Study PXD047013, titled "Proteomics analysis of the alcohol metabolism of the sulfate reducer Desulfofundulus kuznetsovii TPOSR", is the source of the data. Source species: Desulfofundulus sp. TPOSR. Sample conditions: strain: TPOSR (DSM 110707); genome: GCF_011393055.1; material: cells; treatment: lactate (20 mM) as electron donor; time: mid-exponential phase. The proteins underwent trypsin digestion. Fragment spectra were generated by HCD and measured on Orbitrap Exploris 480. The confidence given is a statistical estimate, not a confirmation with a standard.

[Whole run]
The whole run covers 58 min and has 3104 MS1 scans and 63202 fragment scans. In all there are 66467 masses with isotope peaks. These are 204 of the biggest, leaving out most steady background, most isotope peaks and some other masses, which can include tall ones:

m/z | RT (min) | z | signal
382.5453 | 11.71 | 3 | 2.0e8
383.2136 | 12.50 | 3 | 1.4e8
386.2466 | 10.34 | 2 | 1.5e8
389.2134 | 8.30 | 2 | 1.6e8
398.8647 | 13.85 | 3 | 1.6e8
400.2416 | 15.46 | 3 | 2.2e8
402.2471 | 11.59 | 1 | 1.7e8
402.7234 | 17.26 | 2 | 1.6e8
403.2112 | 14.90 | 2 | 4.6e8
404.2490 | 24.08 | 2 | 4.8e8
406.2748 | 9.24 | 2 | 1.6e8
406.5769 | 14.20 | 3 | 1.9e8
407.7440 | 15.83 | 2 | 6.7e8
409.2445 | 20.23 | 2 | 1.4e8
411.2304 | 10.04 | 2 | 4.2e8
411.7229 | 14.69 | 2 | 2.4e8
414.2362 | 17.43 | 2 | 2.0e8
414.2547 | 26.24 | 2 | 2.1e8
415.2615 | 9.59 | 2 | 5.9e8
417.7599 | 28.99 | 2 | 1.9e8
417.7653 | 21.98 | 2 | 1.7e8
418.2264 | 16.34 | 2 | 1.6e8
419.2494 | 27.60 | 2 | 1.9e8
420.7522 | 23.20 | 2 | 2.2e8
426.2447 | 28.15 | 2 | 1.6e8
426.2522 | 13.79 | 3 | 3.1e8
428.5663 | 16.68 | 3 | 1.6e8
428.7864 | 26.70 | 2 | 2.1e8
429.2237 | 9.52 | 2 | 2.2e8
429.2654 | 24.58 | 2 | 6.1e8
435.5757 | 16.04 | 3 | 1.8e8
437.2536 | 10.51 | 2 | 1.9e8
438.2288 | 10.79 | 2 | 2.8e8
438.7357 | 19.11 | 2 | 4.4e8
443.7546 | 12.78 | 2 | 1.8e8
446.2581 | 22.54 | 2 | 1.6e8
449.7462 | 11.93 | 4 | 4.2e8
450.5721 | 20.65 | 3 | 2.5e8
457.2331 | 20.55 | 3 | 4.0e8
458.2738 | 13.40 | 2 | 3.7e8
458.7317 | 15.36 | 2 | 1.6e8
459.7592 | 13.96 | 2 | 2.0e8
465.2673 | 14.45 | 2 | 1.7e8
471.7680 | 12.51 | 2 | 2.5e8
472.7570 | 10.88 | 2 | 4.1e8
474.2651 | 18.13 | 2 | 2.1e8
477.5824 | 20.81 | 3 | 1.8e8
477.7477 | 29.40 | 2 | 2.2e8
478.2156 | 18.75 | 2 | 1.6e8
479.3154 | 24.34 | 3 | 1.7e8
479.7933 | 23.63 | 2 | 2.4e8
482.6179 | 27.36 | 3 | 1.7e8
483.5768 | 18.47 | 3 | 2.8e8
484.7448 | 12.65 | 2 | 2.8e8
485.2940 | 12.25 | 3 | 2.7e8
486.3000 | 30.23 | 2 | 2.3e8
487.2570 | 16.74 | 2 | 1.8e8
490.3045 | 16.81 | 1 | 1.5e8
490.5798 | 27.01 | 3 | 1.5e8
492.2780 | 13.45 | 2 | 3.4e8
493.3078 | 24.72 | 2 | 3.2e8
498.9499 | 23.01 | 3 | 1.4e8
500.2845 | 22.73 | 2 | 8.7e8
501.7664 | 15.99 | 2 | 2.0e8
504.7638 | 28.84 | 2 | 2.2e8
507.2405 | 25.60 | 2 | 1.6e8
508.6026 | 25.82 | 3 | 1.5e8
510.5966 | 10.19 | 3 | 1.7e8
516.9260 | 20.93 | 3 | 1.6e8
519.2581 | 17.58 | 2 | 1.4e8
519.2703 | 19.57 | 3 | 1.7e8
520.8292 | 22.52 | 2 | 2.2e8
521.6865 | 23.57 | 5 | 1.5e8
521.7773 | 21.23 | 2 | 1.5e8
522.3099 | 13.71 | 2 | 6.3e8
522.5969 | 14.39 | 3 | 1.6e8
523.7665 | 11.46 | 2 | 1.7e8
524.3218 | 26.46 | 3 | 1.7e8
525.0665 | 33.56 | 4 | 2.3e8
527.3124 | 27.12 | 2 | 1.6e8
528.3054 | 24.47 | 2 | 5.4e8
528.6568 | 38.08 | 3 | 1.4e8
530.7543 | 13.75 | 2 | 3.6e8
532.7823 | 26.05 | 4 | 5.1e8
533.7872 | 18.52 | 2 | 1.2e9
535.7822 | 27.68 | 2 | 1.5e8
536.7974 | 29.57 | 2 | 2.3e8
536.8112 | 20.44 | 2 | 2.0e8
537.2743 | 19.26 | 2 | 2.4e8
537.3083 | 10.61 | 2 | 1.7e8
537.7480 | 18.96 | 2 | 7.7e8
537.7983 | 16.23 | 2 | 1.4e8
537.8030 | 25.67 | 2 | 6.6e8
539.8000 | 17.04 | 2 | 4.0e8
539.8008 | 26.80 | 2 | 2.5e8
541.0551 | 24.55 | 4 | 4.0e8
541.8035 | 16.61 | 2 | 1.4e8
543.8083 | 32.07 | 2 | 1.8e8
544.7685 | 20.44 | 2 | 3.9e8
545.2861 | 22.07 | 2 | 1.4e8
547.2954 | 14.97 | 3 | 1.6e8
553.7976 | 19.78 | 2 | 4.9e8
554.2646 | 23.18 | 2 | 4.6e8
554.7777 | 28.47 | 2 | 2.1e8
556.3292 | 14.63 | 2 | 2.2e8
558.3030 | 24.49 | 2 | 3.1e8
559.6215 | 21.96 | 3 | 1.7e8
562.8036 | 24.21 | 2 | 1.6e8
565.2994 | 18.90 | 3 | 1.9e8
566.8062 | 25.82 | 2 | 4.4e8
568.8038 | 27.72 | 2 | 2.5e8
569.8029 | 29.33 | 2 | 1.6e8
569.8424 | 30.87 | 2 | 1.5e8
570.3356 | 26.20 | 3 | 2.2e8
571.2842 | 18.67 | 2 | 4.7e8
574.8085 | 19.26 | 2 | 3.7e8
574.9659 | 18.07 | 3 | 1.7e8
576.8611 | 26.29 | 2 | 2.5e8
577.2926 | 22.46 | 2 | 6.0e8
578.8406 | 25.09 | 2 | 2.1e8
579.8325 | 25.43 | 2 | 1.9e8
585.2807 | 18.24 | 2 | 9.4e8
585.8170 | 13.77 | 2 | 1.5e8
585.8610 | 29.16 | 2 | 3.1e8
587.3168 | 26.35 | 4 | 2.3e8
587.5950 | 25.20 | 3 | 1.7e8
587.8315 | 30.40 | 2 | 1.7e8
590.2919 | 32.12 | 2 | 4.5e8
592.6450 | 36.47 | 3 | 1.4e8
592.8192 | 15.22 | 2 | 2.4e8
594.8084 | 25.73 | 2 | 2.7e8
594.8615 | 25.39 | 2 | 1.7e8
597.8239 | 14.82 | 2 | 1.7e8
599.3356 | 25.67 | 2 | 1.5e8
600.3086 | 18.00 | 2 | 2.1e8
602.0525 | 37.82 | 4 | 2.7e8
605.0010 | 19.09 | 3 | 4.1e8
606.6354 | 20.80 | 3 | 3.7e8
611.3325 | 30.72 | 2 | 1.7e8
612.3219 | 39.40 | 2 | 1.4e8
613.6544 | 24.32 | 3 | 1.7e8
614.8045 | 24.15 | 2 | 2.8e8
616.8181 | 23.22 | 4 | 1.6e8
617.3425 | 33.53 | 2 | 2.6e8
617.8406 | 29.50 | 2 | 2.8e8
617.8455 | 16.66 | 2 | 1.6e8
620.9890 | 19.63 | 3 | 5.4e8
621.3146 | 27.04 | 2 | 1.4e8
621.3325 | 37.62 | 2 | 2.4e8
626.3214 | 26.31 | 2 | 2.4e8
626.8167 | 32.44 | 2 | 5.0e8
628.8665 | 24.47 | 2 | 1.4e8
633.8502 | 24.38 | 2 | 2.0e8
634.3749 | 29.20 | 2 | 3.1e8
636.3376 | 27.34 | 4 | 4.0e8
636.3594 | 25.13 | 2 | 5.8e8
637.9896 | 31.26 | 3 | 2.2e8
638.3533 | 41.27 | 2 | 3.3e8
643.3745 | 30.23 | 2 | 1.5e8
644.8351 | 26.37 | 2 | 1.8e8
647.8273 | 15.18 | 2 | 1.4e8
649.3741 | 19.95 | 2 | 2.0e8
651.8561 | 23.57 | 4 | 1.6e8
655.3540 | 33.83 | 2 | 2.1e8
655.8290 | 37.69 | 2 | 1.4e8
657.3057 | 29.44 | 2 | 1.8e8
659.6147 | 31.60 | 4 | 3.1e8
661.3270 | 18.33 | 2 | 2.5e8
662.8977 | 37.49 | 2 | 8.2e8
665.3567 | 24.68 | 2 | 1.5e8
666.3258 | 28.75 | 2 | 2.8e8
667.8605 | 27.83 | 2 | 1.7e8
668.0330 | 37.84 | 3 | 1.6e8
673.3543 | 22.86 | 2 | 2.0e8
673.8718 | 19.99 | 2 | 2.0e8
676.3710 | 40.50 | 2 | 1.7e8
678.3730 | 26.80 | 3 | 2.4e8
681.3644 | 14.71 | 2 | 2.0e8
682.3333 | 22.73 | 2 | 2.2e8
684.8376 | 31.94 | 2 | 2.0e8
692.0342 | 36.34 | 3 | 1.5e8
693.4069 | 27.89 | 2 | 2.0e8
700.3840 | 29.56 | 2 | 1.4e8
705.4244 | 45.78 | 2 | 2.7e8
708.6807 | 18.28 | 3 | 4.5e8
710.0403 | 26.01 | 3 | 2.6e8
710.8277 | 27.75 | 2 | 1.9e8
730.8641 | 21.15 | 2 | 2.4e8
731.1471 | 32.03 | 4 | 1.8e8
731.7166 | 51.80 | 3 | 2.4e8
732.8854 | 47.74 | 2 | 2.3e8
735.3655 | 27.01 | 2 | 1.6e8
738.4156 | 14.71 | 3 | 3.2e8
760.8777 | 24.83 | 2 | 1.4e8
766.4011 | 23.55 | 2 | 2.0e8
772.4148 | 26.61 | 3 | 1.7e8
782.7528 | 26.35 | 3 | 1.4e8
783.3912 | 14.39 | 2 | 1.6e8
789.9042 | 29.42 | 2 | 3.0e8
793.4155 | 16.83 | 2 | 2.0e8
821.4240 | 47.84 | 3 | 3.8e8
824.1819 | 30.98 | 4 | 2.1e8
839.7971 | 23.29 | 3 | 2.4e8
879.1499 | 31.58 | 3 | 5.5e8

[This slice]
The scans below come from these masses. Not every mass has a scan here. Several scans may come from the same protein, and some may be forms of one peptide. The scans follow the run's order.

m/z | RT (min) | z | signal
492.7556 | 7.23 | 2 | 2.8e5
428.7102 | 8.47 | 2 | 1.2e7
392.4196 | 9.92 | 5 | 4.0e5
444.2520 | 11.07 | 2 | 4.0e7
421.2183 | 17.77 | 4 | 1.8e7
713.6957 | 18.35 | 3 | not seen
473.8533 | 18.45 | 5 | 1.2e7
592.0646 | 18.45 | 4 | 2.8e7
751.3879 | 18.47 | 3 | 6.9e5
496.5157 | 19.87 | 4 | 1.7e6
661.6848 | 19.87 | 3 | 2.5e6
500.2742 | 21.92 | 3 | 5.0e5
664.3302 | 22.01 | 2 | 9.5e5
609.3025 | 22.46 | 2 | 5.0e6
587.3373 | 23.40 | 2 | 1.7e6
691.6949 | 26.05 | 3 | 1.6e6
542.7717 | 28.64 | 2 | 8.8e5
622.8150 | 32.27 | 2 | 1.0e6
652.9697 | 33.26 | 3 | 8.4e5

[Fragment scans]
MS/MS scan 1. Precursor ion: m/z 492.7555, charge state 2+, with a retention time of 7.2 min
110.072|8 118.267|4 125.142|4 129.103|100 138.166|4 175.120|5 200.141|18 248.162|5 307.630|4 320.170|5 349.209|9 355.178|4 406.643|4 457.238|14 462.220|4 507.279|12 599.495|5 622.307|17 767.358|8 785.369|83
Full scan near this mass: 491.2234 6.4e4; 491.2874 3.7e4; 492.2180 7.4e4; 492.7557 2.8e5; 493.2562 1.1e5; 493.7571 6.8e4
Fragment ions: 175.120 y1 +R; 785.369 y6; 200.141 b2 +KA; 767.358 y6-18; 110.072 imm. H
Candidates, best first:
#1 KAIDHNMR: 70%
Source protein: 4Fe-4S dicluster domain-containing protein (SAMN02745219_03545, A0A1M6MWH4, Desulfofundulus thermosubterraneus), if the peptide is right

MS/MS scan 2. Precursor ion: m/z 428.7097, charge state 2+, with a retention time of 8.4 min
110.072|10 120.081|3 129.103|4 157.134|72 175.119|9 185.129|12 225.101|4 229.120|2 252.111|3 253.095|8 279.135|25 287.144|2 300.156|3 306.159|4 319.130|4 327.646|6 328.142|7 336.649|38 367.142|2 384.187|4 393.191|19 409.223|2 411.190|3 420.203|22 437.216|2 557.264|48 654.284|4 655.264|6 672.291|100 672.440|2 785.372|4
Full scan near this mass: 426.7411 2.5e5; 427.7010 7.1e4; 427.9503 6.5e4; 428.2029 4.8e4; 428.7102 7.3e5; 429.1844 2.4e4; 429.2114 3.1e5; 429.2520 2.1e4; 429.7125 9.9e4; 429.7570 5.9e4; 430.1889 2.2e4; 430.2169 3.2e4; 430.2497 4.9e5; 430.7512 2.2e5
Fragment ions: 175.119 y1 +R; 306.159 y2 +M; 420.203 y3 +N; 557.264 y4 +H; 279.135 y4^2; 672.291 y5 +D; 336.649 y5^2; 785.372 y6 +I; 393.191 y6^2; 185.129 b2 +AI; 300.156 b3 +D; 437.216 b4 +H; 654.284 y5-18; 655.264 y5-17; 327.646 y5-18^2; 384.187 y6-18^2; 157.134 a2; 409.223 a4; 225.101 int. DH-28; 229.120 int. ID; 252.111 int. HN; 253.095 int. DH; 110.072 imm. H
Candidates, best first:
#1 AIDHNMR: 99%
Source protein: 4Fe-4S dicluster domain-containing protein (SAMN02745219_03545, A0A1M6MWH4, Desulfofundulus thermosubterraneus)

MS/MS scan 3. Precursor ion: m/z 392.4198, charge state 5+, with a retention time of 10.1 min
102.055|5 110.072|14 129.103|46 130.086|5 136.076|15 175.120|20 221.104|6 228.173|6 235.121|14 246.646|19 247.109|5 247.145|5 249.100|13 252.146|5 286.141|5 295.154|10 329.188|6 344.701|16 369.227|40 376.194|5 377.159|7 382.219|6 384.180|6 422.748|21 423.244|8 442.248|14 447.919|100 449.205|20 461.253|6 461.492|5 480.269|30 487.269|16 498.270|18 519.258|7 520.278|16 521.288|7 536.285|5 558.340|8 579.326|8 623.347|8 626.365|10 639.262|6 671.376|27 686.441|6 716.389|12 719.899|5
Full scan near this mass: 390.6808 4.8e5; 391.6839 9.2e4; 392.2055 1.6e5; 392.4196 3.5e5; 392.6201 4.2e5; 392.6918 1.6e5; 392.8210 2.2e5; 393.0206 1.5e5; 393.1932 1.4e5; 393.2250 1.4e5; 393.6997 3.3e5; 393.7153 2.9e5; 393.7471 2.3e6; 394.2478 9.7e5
Fragment ions: 175.120 y1 +R; 369.227 y3 +PP; 498.270 y4 +E; 626.365 y5 +K; 382.219 y6^2 +H; 480.269 y8^2 +PV; 671.376 y11^2 +PER; 447.919 y11^3; 719.899 y12^2 +P; 228.173 b2 +VK; 520.278 b4 +EY; 422.748 y7-18^2; 579.326 int. PERPV; 716.389 int. PERPVH; 102.055 imm. E; 110.072 imm. H; 136.076 imm. Y
Candidates, best first:
#1 VKEYPPERPVHKEPPR: 99%
Source protein: 4Fe-4S dicluster domain-containing protein (SAMN02745219_03545, A0A1M6MWH4, Desulfofundulus thermosubterraneus)

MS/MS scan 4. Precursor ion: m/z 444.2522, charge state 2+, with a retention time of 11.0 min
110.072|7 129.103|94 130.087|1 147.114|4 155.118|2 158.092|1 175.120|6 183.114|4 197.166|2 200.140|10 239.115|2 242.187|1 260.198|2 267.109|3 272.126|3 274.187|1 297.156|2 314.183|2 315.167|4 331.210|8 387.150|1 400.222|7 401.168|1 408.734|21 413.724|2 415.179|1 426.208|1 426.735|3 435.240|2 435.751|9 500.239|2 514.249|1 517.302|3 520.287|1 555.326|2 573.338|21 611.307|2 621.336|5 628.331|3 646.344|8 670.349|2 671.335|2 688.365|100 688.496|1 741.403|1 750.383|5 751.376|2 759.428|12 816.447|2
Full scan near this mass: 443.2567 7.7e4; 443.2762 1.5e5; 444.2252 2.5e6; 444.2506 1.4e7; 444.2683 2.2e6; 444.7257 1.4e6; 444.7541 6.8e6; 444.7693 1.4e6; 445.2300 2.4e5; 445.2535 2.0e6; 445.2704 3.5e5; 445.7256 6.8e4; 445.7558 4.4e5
Fragment ions: 175.120 y1 +R; 274.187 y2 +V; 331.210 y3 +G; 573.338 y5 +EL; 688.365 y6 +D; 408.734 y7^2 +K; 200.140 b2 +AK; 315.167 b3 +D; 158.092 y1-17; 314.183 y3-17; 555.326 y5-18; 670.349 y6-18; 671.335 y6-17; 400.222 y7-17^2; 183.114 b2-17; 297.156 b3-18
Candidates, best first:
#1 AKDELGVR: 99%
Source protein: 4Fe-4S dicluster domain-containing protein (SAMN02745219_03545, A0A1M6MWH4, Desulfofundulus thermosubterraneus)

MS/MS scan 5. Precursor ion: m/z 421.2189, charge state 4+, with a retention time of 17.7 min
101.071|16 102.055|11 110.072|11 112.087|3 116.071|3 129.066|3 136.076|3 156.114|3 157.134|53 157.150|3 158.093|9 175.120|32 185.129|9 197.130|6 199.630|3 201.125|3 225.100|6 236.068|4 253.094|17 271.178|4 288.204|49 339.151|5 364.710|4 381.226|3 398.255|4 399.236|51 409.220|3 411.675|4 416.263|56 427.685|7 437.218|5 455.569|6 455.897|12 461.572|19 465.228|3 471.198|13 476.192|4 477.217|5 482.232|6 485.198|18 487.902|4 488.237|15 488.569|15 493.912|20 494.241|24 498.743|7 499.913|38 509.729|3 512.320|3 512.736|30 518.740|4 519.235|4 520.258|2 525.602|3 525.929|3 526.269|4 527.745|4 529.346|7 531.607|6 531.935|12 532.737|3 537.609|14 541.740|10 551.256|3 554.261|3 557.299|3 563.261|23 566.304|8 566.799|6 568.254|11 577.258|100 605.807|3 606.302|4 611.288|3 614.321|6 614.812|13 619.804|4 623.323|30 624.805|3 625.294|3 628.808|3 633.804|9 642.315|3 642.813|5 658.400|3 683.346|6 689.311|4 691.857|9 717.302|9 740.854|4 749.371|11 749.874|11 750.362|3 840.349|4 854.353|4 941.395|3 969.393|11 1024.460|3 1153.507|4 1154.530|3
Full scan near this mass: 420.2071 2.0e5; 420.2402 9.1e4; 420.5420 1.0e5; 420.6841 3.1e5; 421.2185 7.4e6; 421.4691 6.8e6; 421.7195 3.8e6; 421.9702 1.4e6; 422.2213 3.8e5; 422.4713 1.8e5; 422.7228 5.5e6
Compared with scan 2, this peptide measures about 825.44 Da heavier. Shared peaks include that scan's b2, b4 and y1. Shifted by that mass, divided by the ion's charge: scan 2's y4^2 to 691.857 (y11^2 here), y5^2 to 749.371 (y12^2 here).
Fragment ions: 175.120 y1 +R; 288.204 y2 +I; 416.263 y3 +Q; 529.346 y4 +L; 566.304 y9^2; 623.323 y10^2 +N; 691.857 y11^2 +H; 461.572 y11^3; 749.371 y12^2 +D; 499.913 y12^3; 537.609 y13^3 +I; 185.129 b2 +AI; 437.218 b4 +DH; 551.256 b5 +N; 1024.460 b9; 512.736 b9^2; 1153.507 b10 +E; 577.258 b10^2; 633.804 b11^2 +L; 158.093 y1-17; 271.178 y2-17; 398.255 y3-18; 399.236 y3-17; 512.320 y4-17; 557.299 y9-18^2; 614.321 y10-18^2; 614.812 y10-17^2; 683.346 y11-17^2; 740.854 y12-17^2; 568.254 b10-18^2; 625.294 b11-17^2; 689.311 b12-17^2; 157.134 a2; 409.220 a4; 225.100 int. DH-28; 253.094 int. DH; 101.071 imm. Q; 102.055 imm. E; 110.072 imm. H; 112.087 imm. R-17; 749.874 y12^2+i
Candidates, best first:
#1 AIDHNMRGEELQIR: 99%
Source protein: 4Fe-4S dicluster domain-containing protein (SAMN02745219_03545, A0A1M6MWH4, Desulfofundulus thermosubterraneus)

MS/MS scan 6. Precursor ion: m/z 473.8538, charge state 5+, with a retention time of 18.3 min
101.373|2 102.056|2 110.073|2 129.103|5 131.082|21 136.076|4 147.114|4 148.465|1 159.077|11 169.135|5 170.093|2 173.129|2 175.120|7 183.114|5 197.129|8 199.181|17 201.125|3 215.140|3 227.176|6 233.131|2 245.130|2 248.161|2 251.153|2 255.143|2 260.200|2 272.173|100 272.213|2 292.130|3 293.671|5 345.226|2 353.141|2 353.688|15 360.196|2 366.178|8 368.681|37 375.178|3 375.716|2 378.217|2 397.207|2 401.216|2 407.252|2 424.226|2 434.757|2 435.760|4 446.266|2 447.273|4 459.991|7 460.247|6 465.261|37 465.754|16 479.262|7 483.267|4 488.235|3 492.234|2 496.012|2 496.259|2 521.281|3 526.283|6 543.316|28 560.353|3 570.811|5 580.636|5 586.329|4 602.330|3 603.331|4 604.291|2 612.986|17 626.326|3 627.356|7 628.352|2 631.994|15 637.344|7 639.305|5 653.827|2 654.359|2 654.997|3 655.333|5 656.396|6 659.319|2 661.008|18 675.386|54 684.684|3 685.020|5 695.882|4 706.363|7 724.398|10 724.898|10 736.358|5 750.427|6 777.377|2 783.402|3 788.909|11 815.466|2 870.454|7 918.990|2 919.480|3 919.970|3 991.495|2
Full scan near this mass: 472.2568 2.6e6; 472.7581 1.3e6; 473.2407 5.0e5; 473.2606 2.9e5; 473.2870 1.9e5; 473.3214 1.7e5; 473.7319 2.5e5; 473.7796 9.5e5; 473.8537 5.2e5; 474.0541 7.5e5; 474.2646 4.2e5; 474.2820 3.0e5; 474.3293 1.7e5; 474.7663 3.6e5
Fragment ions: 175.120 y1 +R; 272.173 y2 +P; 401.216 y3 +E; 586.329 y5 +GK; 293.671 y5^2; 521.281 y9^2; 570.811 y10^2 +V; 627.356 y11^2 +L; 695.882 y12^2 +H; 724.398 y13^2 +G; 483.267 y13^3; 788.909 y14^2 +E; 526.283 y14^3; 870.454 y15^2 +Y; 580.636 y15^3; 918.990 y16^2 +P; 631.994 y17^3 +G; 661.008 y18^3 +S; 684.684 y19^3 +A; 227.176 b2 +IL; 612.986 b18^3; 255.143 y2-17; 199.181 a2; 102.056 imm. E; 110.073 imm. H; 136.076 imm. Y; 685.020 y19^3+i; 724.898 y13^2+i
Candidates, best first:
#1 ILSASGPYEGHLVRPSDGKEPR: 99%
Source protein: 4Fe-4S dicluster domain-containing protein (SAMN02745219_03545, A0A1M6MWH4, Desulfofundulus thermosubterraneus)

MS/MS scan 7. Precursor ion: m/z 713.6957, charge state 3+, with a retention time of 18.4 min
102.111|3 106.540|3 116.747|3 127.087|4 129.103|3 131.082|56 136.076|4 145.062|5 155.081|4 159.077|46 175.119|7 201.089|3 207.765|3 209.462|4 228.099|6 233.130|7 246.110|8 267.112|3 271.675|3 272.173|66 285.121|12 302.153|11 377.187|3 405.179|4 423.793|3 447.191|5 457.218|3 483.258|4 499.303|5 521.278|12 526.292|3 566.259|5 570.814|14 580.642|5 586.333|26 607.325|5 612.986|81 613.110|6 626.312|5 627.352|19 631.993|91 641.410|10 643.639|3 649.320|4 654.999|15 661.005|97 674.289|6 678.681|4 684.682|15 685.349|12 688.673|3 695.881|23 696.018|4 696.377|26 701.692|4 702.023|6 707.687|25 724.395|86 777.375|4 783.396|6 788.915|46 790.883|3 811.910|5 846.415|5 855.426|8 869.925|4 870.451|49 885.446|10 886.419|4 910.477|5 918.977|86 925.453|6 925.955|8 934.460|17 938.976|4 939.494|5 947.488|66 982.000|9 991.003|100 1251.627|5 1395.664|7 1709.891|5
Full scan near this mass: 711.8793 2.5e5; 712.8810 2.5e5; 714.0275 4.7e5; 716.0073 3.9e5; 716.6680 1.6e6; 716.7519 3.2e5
Compared with scan 6, this peptide measures about 226.17 Da lighter. Shared peaks include scan 6's y12^2, y13^2, y14^2, y15^2, y16^2, y17^3, y18^3 and y19^3.
Fragment ions: 175.119 y1 +R; 272.173 y2 +P; 586.333 y5 +GKE; 885.446 y8 +PSD; 521.278 y9^2 +R; 570.814 y10^2 +V; 627.352 y11^2 +L; 695.881 y12^2 +H; 724.395 y13^2 +G; 788.915 y14^2 +E; 870.451 y15^2 +Y; 918.977 y16^2 +P; 947.488 y17^2 +G; 631.993 y17^3; 991.003 y18^2 +S; 661.005 y18^3; 684.682 y19^3 +A; 159.077 b2 +SA; 246.110 b3 +S; 777.375 b15^2; 869.925 b17^2 +GK; 934.460 b18^2 +E; 938.976 y17-17^2; 982.000 y18-18^2; 228.099 b3-18; 285.121 b4-18; 674.289 b7-18; 925.453 b18-18^2; 131.082 a2; 707.687 prec-18^3; 127.087 int. GP-28; 145.062 int. SG; 155.081 int. GP; 405.179 int. SGPY; 447.191 int. GPYE; 136.076 imm. Y; 696.377 y12^2+i; 925.955 b18-18^2+i
Candidates, best first:
#1 SASGPYEGHLVRPSDGKEPR: 99%
Source protein: 4Fe-4S dicluster domain-containing protein (SAMN02745219_03545, A0A1M6MWH4, Desulfofundulus thermosubterraneus)

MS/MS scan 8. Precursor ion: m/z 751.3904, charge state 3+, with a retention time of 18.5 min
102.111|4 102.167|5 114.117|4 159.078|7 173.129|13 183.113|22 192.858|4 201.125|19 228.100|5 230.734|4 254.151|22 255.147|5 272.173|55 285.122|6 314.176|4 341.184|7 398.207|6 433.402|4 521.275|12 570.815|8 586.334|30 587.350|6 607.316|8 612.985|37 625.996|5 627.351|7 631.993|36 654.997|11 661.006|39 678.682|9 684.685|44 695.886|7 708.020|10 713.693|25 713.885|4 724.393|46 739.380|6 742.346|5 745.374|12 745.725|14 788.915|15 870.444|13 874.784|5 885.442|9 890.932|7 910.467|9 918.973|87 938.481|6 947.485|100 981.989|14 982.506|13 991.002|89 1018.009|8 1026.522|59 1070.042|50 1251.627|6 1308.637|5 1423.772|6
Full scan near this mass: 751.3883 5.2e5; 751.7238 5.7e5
Compared with scan 6, the neutral mass is about 113.08 Da lighter. The two peak together, so the shorter may have broken off the longer in the ion source. Recurring here: that scan's y11^2, y12^2, y13^2, y14^2, y15^2, y16^2, y18^3 and y19^3.
Fragment ions: 272.173 y2 +PR; 586.334 y5 +GKE; 885.442 y8 +PSD; 521.275 y9^2 +R; 570.815 y10^2 +V; 627.351 y11^2 +L; 695.886 y12^2 +H; 724.393 y13^2 +G; 788.915 y14^2 +E; 870.444 y15^2 +Y; 918.973 y16^2 +P; 947.485 y17^2 +G; 661.006 y18^3 +S; 1026.522 y19^2 +A; 684.685 y19^3; 1070.042 y20^2 +S; 713.693 y20^3; 201.125 b2 +LS; 991.002 b19^2; 255.147 y2-17; 910.467 y16-17^2; 938.481 y17-18^2; 1018.009 y19-17^2; 183.113 b2-18; 254.151 b3-18; 341.184 b4-18; 398.207 b5-18; 981.989 b19-18^2; 173.129 a2; 745.374 prec-18^3; 745.725 prec-17^3; 159.078 int. SA
Candidates, best first:
#1 LSASGPYEGHLVRPSDGKEPR: 99%
Source protein: 4Fe-4S dicluster domain-containing protein (SAMN02745219_03545, A0A1M6MWH4, Desulfofundulus thermosubterraneus)

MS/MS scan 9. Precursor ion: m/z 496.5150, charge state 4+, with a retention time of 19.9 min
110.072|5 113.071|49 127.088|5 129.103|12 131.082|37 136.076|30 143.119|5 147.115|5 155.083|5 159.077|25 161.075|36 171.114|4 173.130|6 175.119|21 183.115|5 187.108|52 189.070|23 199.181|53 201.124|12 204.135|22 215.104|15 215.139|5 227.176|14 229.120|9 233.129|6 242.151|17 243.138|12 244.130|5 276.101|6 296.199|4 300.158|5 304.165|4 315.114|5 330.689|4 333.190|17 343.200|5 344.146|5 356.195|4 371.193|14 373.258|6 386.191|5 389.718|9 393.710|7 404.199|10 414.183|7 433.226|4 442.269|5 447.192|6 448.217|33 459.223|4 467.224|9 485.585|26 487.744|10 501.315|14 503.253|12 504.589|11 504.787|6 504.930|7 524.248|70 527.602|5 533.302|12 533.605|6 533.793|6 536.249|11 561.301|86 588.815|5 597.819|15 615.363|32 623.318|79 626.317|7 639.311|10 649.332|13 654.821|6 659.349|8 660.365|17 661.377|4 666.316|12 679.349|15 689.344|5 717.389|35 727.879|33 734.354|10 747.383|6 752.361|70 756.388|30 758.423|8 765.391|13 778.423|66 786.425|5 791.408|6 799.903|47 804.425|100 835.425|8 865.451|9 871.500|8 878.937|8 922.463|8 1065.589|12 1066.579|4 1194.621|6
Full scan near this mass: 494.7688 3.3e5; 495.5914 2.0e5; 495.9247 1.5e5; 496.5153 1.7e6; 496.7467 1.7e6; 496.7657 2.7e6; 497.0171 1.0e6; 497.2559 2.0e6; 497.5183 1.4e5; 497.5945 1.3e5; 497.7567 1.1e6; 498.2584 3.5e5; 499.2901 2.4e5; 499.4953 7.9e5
Against scan 6, the neutral mass is about 382.20 Da lighter. Recurring here: that scan's b2. Moved by the same mass, divided by the ion's charge: that scan's y12^2 to 504.787 (y9^2 here), y13^2 to 533.302 (y10^2 here), y14^2 to 597.819 (y11^2 here), y15^2 to 679.349 (y12^2 here), y16^2 to 727.879 (y13^2 here).
Fragment ions: 147.115 y1 +K; 204.135 y2 +G; 503.253 y5 +PSD; 659.349 y6 +R; 758.423 y7 +V; 871.500 y8 +L; 504.787 y9^2 +H; 1065.589 y10 +G; 533.302 y10^2; 1194.621 y11 +E; 597.819 y11^2; 679.349 y12^2 +Y; 727.879 y13^2 +P; 485.585 y13^3; 756.388 y14^2 +G; 504.589 y14^3; 799.903 y15^2 +S; 533.605 y15^3; 835.425 y16^2 +A; 878.937 y17^2 +S; 227.176 b2 +IL; 129.103 y1-18; 187.108 y2-17; 588.815 y11-18^2; 747.383 y14-18^2; 296.199 b3-18; 199.181 a2; 447.192 int. GPYE; 110.072 imm. H; 136.076 imm. Y
Candidates, best first:
#1 ILSASGPYEGHLVRPSDGK: 99%
Source protein: 4Fe-4S dicluster domain-containing protein (SAMN02745219_03545, A0A1M6MWH4, Desulfofundulus thermosubterraneus)
Another precursor seems to contribute: AGLEVGYER (2+, m/z 497.25): 175.119 y1; 242.151 b3; 304.165 y2; 371.193 b4; 467.224 y3; 524.248 y4; 623.318 y5; 752.361 y6; 865.451 y7; 922.463 y8

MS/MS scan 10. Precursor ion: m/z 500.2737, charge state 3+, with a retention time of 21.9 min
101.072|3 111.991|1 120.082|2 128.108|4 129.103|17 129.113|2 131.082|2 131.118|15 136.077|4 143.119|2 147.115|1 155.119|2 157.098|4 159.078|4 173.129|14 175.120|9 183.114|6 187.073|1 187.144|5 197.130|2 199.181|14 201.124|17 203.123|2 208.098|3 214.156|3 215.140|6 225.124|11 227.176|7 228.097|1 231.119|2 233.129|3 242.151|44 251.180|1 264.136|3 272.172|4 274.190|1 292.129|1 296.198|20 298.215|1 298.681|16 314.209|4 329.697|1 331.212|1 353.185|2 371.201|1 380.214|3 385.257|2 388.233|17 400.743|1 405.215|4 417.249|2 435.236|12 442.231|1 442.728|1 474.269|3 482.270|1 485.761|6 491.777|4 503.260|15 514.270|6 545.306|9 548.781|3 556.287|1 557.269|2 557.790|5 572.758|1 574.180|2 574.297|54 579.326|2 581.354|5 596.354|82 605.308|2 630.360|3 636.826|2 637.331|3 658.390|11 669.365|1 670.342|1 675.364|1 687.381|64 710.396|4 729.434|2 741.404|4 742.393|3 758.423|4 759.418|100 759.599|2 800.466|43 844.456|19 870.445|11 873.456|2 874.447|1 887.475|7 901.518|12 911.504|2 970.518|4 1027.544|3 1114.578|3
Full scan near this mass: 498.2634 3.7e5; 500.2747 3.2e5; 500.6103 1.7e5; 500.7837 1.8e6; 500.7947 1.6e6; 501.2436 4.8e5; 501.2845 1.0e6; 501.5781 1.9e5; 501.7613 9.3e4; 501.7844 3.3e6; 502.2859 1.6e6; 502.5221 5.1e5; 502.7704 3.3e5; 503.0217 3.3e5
Against scan 9, the neutral mass is about 484.23 Da lighter. Shared peaks include scan 9's b2. Moved by the same mass, divided by the ion's charge: that scan's y6 to 175.120 (y1 here), y7 to 274.190 (y2 here), y10 to 581.354 (y5 here), y11 to 710.396 (y6 here), y13^2 to 485.761 (y8^2 here).
Fragment ions: 175.120 y1 +R; 274.190 y2 +V; 581.354 y5 +GHL; 710.396 y6 +E; 873.456 y7 +Y; 970.518 y8 +P; 485.761 y8^2; 1027.544 y9 +G; 514.270 y9^2; 1114.578 y10 +S; 557.790 y10^2; 636.826 y12^2 +SA; 227.176 b2 +IL; 314.209 b3 +S; 548.781 y10-18^2; 296.198 b3-18; 199.181 a2; 129.113 imm. R; 136.077 imm. Y; 637.331 y12^2+i
Candidates, best first:
#1 ILSASGPYEGHLVR: 90%
Source protein: 4Fe-4S dicluster domain-containing protein (SAMN02745219_03545, A0A1M6MWH4, Desulfofundulus thermosubterraneus)

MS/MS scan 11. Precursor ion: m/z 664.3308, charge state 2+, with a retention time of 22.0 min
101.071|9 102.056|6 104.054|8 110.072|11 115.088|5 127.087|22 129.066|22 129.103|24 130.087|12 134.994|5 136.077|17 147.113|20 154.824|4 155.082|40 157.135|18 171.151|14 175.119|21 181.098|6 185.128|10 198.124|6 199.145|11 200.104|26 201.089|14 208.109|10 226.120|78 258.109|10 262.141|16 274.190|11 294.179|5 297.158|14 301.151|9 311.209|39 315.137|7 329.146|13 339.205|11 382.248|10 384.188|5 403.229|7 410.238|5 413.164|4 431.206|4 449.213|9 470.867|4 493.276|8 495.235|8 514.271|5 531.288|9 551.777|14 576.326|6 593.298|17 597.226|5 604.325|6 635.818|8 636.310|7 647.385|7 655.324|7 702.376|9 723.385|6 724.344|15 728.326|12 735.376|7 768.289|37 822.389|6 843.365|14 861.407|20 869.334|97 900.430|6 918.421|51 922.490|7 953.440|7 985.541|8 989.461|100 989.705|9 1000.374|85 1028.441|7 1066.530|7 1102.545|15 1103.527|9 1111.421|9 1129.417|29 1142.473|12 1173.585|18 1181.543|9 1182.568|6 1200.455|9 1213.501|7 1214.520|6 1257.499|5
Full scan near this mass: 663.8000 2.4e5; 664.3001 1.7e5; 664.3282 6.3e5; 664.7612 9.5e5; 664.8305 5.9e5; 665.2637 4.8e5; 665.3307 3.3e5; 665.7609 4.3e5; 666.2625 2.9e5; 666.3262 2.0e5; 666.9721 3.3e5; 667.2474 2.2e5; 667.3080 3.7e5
Fragment ions: 147.113 y1 +K; 262.141 y2 +D; 593.298 y5 +SML; 724.344 y6 +M; 861.407 y7 +H; 431.206 y7^2; 918.421 y8 +G; 989.461 y9 +A; 495.235 y9^2; 1102.545 y10 +I; 551.777 y10^2; 1173.585 y11 +A; 635.818 y12^2 +P; 155.082 b2 +GP; 226.120 b3 +A; 339.205 b4 +I; 410.238 b5 +A; 604.325 b7 +GH; 735.376 b8 +M; 822.389 b9 +S; 953.440 b10 +M; 1066.530 b11 +L; 1181.543 b12 +D; 129.103 y1-18; 130.087 y1-17; 208.109 b3-18; 127.087 a2; 198.124 a3; 311.209 a4; 382.248 a5; 576.326 a7; 655.324 prec-18^2; 101.071 int. AG-28; 129.066 int. AG; 157.135 int. AI-28; 185.128 int. AI; 413.164 int. GHMS; 104.054 imm. M; 110.072 imm. H
Candidates, best first:
#1 GPAIAGHMSMLDK: 99%
Source protein: 4Fe-4S dicluster domain-containing protein (SAMN02745219_03545, A0A1M6MWH4, Desulfofundulus thermosubterraneus)

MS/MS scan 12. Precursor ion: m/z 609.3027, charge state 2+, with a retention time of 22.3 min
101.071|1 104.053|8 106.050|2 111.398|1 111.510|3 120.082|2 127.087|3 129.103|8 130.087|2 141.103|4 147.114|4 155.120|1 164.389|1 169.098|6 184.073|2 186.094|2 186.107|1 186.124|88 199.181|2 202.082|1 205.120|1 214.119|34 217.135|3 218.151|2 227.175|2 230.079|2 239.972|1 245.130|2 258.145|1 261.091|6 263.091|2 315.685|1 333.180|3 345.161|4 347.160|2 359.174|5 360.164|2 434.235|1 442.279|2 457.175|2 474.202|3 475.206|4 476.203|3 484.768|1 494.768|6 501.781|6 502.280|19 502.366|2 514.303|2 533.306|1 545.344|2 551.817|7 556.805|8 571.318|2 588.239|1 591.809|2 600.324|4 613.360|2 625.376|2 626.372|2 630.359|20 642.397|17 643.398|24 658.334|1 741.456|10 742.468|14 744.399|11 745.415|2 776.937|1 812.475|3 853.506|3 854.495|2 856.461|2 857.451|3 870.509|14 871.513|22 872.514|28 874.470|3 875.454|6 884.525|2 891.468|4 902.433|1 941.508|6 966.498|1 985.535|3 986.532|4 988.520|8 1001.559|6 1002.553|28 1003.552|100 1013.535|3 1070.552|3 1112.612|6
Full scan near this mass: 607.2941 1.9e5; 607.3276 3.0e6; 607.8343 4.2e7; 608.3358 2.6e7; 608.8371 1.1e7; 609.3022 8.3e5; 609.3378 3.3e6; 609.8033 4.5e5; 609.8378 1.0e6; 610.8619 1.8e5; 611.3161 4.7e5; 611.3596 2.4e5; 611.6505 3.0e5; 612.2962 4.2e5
Fragment ions: 434.235 y4; 533.306 y5 +V; 630.359 y6 +P; 315.685 y6^2; 744.399 y7 +N; 891.468 y8 +F; 988.520 y9 +P; 494.768 y9^2; 230.079 b2 +ND; 474.202 b4 +PF; 588.239 b5 +N; 457.175 b4-17; 202.082 a2; 120.082 imm. F
Candidates, best first:
#1 NDPFNPVATSR: 85%
Source protein: 4Fe-4S dicluster domain-containing protein (SAMN02745219_03545, A0A1M6MWH4, Desulfofundulus thermosubterraneus)

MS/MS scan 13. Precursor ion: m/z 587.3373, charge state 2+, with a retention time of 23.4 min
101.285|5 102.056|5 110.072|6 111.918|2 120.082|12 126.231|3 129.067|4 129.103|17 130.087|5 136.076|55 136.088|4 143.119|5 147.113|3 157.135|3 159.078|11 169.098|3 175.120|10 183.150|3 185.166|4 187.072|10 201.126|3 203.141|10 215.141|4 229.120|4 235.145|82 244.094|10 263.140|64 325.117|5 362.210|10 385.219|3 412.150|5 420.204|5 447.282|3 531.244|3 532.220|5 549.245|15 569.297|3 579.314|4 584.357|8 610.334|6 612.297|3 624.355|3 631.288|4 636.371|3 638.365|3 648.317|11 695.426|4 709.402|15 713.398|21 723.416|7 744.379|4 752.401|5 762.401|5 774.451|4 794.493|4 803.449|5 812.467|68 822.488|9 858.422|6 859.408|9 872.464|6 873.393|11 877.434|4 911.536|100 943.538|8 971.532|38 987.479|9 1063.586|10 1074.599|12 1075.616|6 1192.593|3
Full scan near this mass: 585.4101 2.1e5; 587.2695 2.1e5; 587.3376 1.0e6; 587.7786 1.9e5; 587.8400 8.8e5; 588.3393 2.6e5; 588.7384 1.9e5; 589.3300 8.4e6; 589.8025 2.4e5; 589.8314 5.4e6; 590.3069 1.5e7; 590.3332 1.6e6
Fragment ions: 203.141 y2 +IA; 584.357 y6; 713.398 y7 +E; 812.467 y8 +V; 911.536 y9 +V; 1074.599 y10 +Y; 263.140 b2 +VY; 362.210 b3 +V; 803.449 b7; 971.532 b9 +PA; 235.145 a2; 943.538 a9; 169.098 int. PA; 201.126 int. VE-28; 229.120 int. VE; 385.219 int. VER; 102.056 imm. E; 136.076 imm. Y
Candidates, best first:
#1 VYVVERGPAIA: 99%
Source protein: 4Fe-4S dicluster domain-containing protein (SAMN02745219_03545, A0A1M6MWH4, Desulfofundulus thermosubterraneus)

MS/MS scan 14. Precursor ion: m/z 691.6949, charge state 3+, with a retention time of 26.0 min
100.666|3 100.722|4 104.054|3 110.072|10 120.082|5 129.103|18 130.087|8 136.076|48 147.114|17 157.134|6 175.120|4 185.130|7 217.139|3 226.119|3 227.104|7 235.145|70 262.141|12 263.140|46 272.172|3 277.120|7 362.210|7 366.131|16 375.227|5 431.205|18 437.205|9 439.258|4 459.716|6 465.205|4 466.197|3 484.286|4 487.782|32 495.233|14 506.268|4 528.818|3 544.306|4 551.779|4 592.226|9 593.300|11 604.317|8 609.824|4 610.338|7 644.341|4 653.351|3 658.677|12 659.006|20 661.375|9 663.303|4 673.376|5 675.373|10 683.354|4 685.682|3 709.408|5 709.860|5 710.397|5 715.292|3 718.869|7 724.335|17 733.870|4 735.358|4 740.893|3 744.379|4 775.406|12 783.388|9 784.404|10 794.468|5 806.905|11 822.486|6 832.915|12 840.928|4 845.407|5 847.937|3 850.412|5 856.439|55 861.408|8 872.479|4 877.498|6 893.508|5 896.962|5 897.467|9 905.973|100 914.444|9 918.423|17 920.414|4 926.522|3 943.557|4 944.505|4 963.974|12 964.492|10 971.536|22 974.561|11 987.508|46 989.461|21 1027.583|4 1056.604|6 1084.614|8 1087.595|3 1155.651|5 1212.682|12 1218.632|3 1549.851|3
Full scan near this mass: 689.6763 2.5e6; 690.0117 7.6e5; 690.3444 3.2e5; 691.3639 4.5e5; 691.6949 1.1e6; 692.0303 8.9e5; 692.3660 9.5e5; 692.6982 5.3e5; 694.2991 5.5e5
Against scan 11, this peptide measures about 745.42 Da heavier. Shared peaks include scan 11's y5, y6, y7, y7^2, y8, y9, y9^2 and y10^2. Shifted by that mass: scan 11's b3 to 971.536 (b9 here), b4 to 1084.614 (b10 here), b5 to 1155.651 (b11 here).
Fragment ions: 147.114 y1 +K; 262.141 y2 +D; 375.227 y3 +L; 506.268 y4 +M; 593.300 y5 +S; 724.335 y6 +M; 861.408 y7 +H; 431.205 y7^2; 918.423 y8 +G; 459.716 y8^2; 989.461 y9 +A; 495.233 y9^2; 551.779 y10^2 +I; 806.905 y15^2; 856.439 y16^2 +V; 905.973 y17^2 +V; 604.317 y17^3; 987.508 y18^2 +Y; 658.677 y18^3; 263.140 b2 +VY; 362.210 b3 +V; 971.536 b9; 1084.614 b10 +I; 1155.651 b11 +A; 1212.682 b12 +G; 675.373 b13^2 +H; 740.893 b14^2 +M; 784.404 b15^2 +S; 129.103 y1-18; 130.087 y1-17; 733.870 y14-17^2; 896.962 y17-18^2; 775.406 b15-18^2; 840.928 b16-18^2; 897.467 b17-18^2; 235.145 a2; 157.134 int. AI-28; 185.130 int. AI; 226.119 int. GPA; 104.054 imm. M; 110.072 imm. H; 136.076 imm. Y; 659.006 y18^3+i
Candidates, best first:
#1 VYVVERGPAIAGHMSMLDK: 99%
Source protein: 4Fe-4S dicluster domain-containing protein (SAMN02745219_03545, A0A1M6MWH4, Desulfofundulus thermosubterraneus)

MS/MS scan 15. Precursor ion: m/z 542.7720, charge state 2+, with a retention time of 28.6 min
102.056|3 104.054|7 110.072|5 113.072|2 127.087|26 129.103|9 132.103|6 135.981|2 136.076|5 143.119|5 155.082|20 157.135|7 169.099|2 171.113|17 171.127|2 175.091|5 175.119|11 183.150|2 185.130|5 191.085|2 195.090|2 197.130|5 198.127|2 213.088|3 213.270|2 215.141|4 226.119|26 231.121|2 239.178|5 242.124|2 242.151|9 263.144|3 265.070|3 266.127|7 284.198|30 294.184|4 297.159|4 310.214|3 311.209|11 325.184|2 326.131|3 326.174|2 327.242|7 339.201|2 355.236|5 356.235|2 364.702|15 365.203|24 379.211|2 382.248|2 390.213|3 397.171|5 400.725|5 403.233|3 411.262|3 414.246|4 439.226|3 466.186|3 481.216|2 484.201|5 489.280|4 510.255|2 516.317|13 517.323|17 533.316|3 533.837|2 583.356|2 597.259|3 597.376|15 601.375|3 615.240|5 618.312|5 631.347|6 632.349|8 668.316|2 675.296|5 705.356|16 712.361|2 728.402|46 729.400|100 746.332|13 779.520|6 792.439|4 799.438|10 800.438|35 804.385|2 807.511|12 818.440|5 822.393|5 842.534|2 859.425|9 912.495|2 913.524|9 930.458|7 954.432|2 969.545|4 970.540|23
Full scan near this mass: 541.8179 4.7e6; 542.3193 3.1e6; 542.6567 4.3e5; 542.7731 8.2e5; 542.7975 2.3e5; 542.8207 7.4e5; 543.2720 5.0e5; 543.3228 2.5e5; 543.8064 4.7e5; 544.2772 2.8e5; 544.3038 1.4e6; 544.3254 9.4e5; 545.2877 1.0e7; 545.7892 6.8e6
Compared with scan 11, this peptide measures about 243.12 Da lighter. Recurring here: that scan's b2, b3, b4 and b9. Moved by the same mass: that scan's y6 to 481.216 (y4 here), y8 to 675.296 (y6 here), y9 to 746.332 (y7 here), y10 to 859.425 (y8 here), y11 to 930.458 (y9 here).
Fragment ions: 132.103 y1 +L; 263.144 y2 +M; 481.216 y4 +MS; 675.296 y6 +GH; 746.332 y7 +A; 859.425 y8 +I; 930.458 y9 +A; 155.082 b2 +GP; 226.119 b3 +A; 339.201 b4 +I; 822.393 b9; 804.385 b9-18; 127.087 a2; 198.127 a3; 311.209 a4; 104.054 imm. M; 110.072 imm. H
Candidates, best first:
#1 GPAIAGHMSML: 99%
Source protein: 4Fe-4S dicluster domain-containing protein (SAMN02745219_03545, A0A1M6MWH4, Desulfofundulus thermosubterraneus)

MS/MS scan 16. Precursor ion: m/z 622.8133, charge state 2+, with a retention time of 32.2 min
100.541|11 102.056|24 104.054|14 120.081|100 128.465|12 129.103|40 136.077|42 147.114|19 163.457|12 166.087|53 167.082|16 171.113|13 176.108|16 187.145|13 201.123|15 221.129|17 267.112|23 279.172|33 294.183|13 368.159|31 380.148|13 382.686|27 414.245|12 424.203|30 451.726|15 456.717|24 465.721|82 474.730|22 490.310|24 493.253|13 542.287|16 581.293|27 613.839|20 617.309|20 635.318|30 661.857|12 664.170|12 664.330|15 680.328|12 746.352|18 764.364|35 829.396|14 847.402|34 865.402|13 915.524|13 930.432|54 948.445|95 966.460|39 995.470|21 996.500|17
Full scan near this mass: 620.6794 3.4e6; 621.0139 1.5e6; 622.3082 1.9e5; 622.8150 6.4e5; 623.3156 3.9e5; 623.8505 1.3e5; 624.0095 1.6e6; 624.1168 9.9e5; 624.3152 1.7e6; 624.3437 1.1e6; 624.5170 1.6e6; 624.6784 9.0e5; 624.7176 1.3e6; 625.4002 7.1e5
Fragment ions: 166.087 y1 +F; 279.172 y2 +I; 267.112 b2 +EH; 368.159 b3 +T; 635.318 b6 +PGL; 764.364 b7 +E; 382.686 b7^2; 865.402 b8 +T; 966.460 b9 +T; 617.309 b6-18; 746.352 b7-18; 847.402 b8-18; 424.203 b8-18^2; 948.445 b9-18; 474.730 b9-18^2; 102.056 a1; 171.113 int. GL; 120.081 imm. F
Candidates, best first:
#1 EHTPGLETTIF: 99%
Source protein: 4Fe-4S dicluster domain-containing protein (SAMN02745219_03545, A0A1M6MWH4, Desulfofundulus thermosubterraneus)

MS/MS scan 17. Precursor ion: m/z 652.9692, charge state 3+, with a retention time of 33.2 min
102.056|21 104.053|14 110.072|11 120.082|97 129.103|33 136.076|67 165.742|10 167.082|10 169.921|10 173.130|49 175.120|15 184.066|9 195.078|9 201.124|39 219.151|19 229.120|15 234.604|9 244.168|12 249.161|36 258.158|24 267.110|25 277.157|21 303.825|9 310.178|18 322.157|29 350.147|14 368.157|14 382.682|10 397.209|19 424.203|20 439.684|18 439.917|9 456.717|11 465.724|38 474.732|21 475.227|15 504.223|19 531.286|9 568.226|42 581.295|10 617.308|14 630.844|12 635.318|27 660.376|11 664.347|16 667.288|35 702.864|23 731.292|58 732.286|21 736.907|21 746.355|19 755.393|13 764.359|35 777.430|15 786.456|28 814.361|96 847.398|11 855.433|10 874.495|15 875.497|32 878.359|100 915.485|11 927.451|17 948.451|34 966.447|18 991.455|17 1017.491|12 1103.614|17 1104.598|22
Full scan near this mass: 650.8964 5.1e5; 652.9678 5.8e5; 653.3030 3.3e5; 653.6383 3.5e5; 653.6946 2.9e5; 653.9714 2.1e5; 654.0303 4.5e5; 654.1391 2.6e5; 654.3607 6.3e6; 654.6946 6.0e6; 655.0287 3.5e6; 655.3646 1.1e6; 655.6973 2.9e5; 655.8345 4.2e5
Compared with scan 16, this peptide measures about 712.27 Da heavier. Recurring here: scan 16's b2, b3, b6, b7, b7^2 and b9. Shifted by that mass: that scan's y1 to 878.359 (y6 here), y2 to 991.455 (y7 here).
Fragment ions: 175.120 y1 +R; 322.157 y2 +M[Oxidation]; 568.226 y4 +MD; 731.292 y5 +Y; 878.359 y6 +F; 439.684 y6^2; 991.455 y7 +I; 267.110 b2 +EH; 368.157 b3 +T; 635.318 b6 +PGL; 764.359 b7 +E; 382.682 b7^2; 966.447 b9 +TT; 258.158 y2-64; 667.288 y5-64; 814.361 y6-64; 927.451 y7-64; 350.147 b3-18; 504.223 b5-18; 617.308 b6-18; 746.355 b7-18; 847.398 b8-18; 424.203 b8-18^2; 948.451 b9-18; 474.732 b9-18^2; 102.056 a1; 397.209 int. PGLE; 104.053 imm. M; 110.072 imm. H; 120.082 imm. F; 136.076 imm. Y
Candidates, best first:
#1 EHTPGLETTIFYMDM[Oxidation]R: 98%
Source protein: 4Fe-4S dicluster domain-containing protein (SAMN02745219_03545, A0A1M6MWH4, Desulfofundulus thermosubterraneus)

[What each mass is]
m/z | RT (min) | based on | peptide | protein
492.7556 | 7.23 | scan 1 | KAIDHNMR (uncertain) | 4Fe-4S dicluster domain-containing protein (A0A1M6MWH4), if the peptide is right
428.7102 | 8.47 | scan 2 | AIDHNMR | 4Fe-4S dicluster domain-containing protein (A0A1M6MWH4)
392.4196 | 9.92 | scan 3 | VKEYPPERPVHKEPPR | 4Fe-4S dicluster domain-containing protein (A0A1M6MWH4)
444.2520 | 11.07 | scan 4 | AKDELGVR | 4Fe-4S dicluster domain-containing protein (A0A1M6MWH4)
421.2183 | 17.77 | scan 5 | AIDHNMRGEELQIR | 4Fe-4S dicluster domain-containing protein (A0A1M6MWH4)
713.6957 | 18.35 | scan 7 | SASGPYEGHLVRPSDGKEPR | 4Fe-4S dicluster domain-containing protein (A0A1M6MWH4)
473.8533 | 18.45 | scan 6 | ILSASGPYEGHLVRPSDGKEPR | 4Fe-4S dicluster domain-containing protein (A0A1M6MWH4)
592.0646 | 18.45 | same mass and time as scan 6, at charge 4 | ILSASGPYEGHLVRPSDGKEPR | 4Fe-4S dicluster domain-containing protein (A0A1M6MWH4)
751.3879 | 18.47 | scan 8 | LSASGPYEGHLVRPSDGKEPR | 4Fe-4S dicluster domain-containing protein (A0A1M6MWH4)
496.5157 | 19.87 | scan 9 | ILSASGPYEGHLVRPSDGK | 4Fe-4S dicluster domain-containing protein (A0A1M6MWH4)
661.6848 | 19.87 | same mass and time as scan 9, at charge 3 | ILSASGPYEGHLVRPSDGK | 4Fe-4S dicluster domain-containing protein (A0A1M6MWH4)
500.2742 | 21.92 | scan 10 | ILSASGPYEGHLVR | 4Fe-4S dicluster domain-containing protein (A0A1M6MWH4)
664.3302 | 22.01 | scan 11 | GPAIAGHMSMLDK | 4Fe-4S dicluster domain-containing protein (A0A1M6MWH4)
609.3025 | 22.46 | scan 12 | NDPFNPVATSR | 4Fe-4S dicluster domain-containing protein (A0A1M6MWH4)
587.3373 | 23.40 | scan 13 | VYVVERGPAIA | 4Fe-4S dicluster domain-containing protein (A0A1M6MWH4)
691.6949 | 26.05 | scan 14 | VYVVERGPAIAGHMSMLDK | 4Fe-4S dicluster domain-containing protein (A0A1M6MWH4)
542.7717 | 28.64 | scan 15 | GPAIAGHMSML | 4Fe-4S dicluster domain-containing protein (A0A1M6MWH4)
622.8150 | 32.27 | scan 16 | EHTPGLETTIF | 4Fe-4S dicluster domain-containing protein (A0A1M6MWH4)
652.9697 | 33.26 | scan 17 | EHTPGLETTIFYMDM[Oxidation]R | 4Fe-4S dicluster domain-containing protein (A0A1M6MWH4)

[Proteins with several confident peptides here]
- Scans 2, 3, 4, 5, 6, 7, 8, 9, 10, 11, 12, 13, 14, 15, 16 and 17: 16 peptides of 4Fe-4S dicluster domain-containing protein (SAMN02745219_03545, A0A1M6MWH4, Desulfofundulus thermosubterraneus). These scans cover residues 34-52, 172-185, 223-244, 281-296, 309-316, 384-394 and 437-452 of its 535 residues. Scan 1 may belong here too.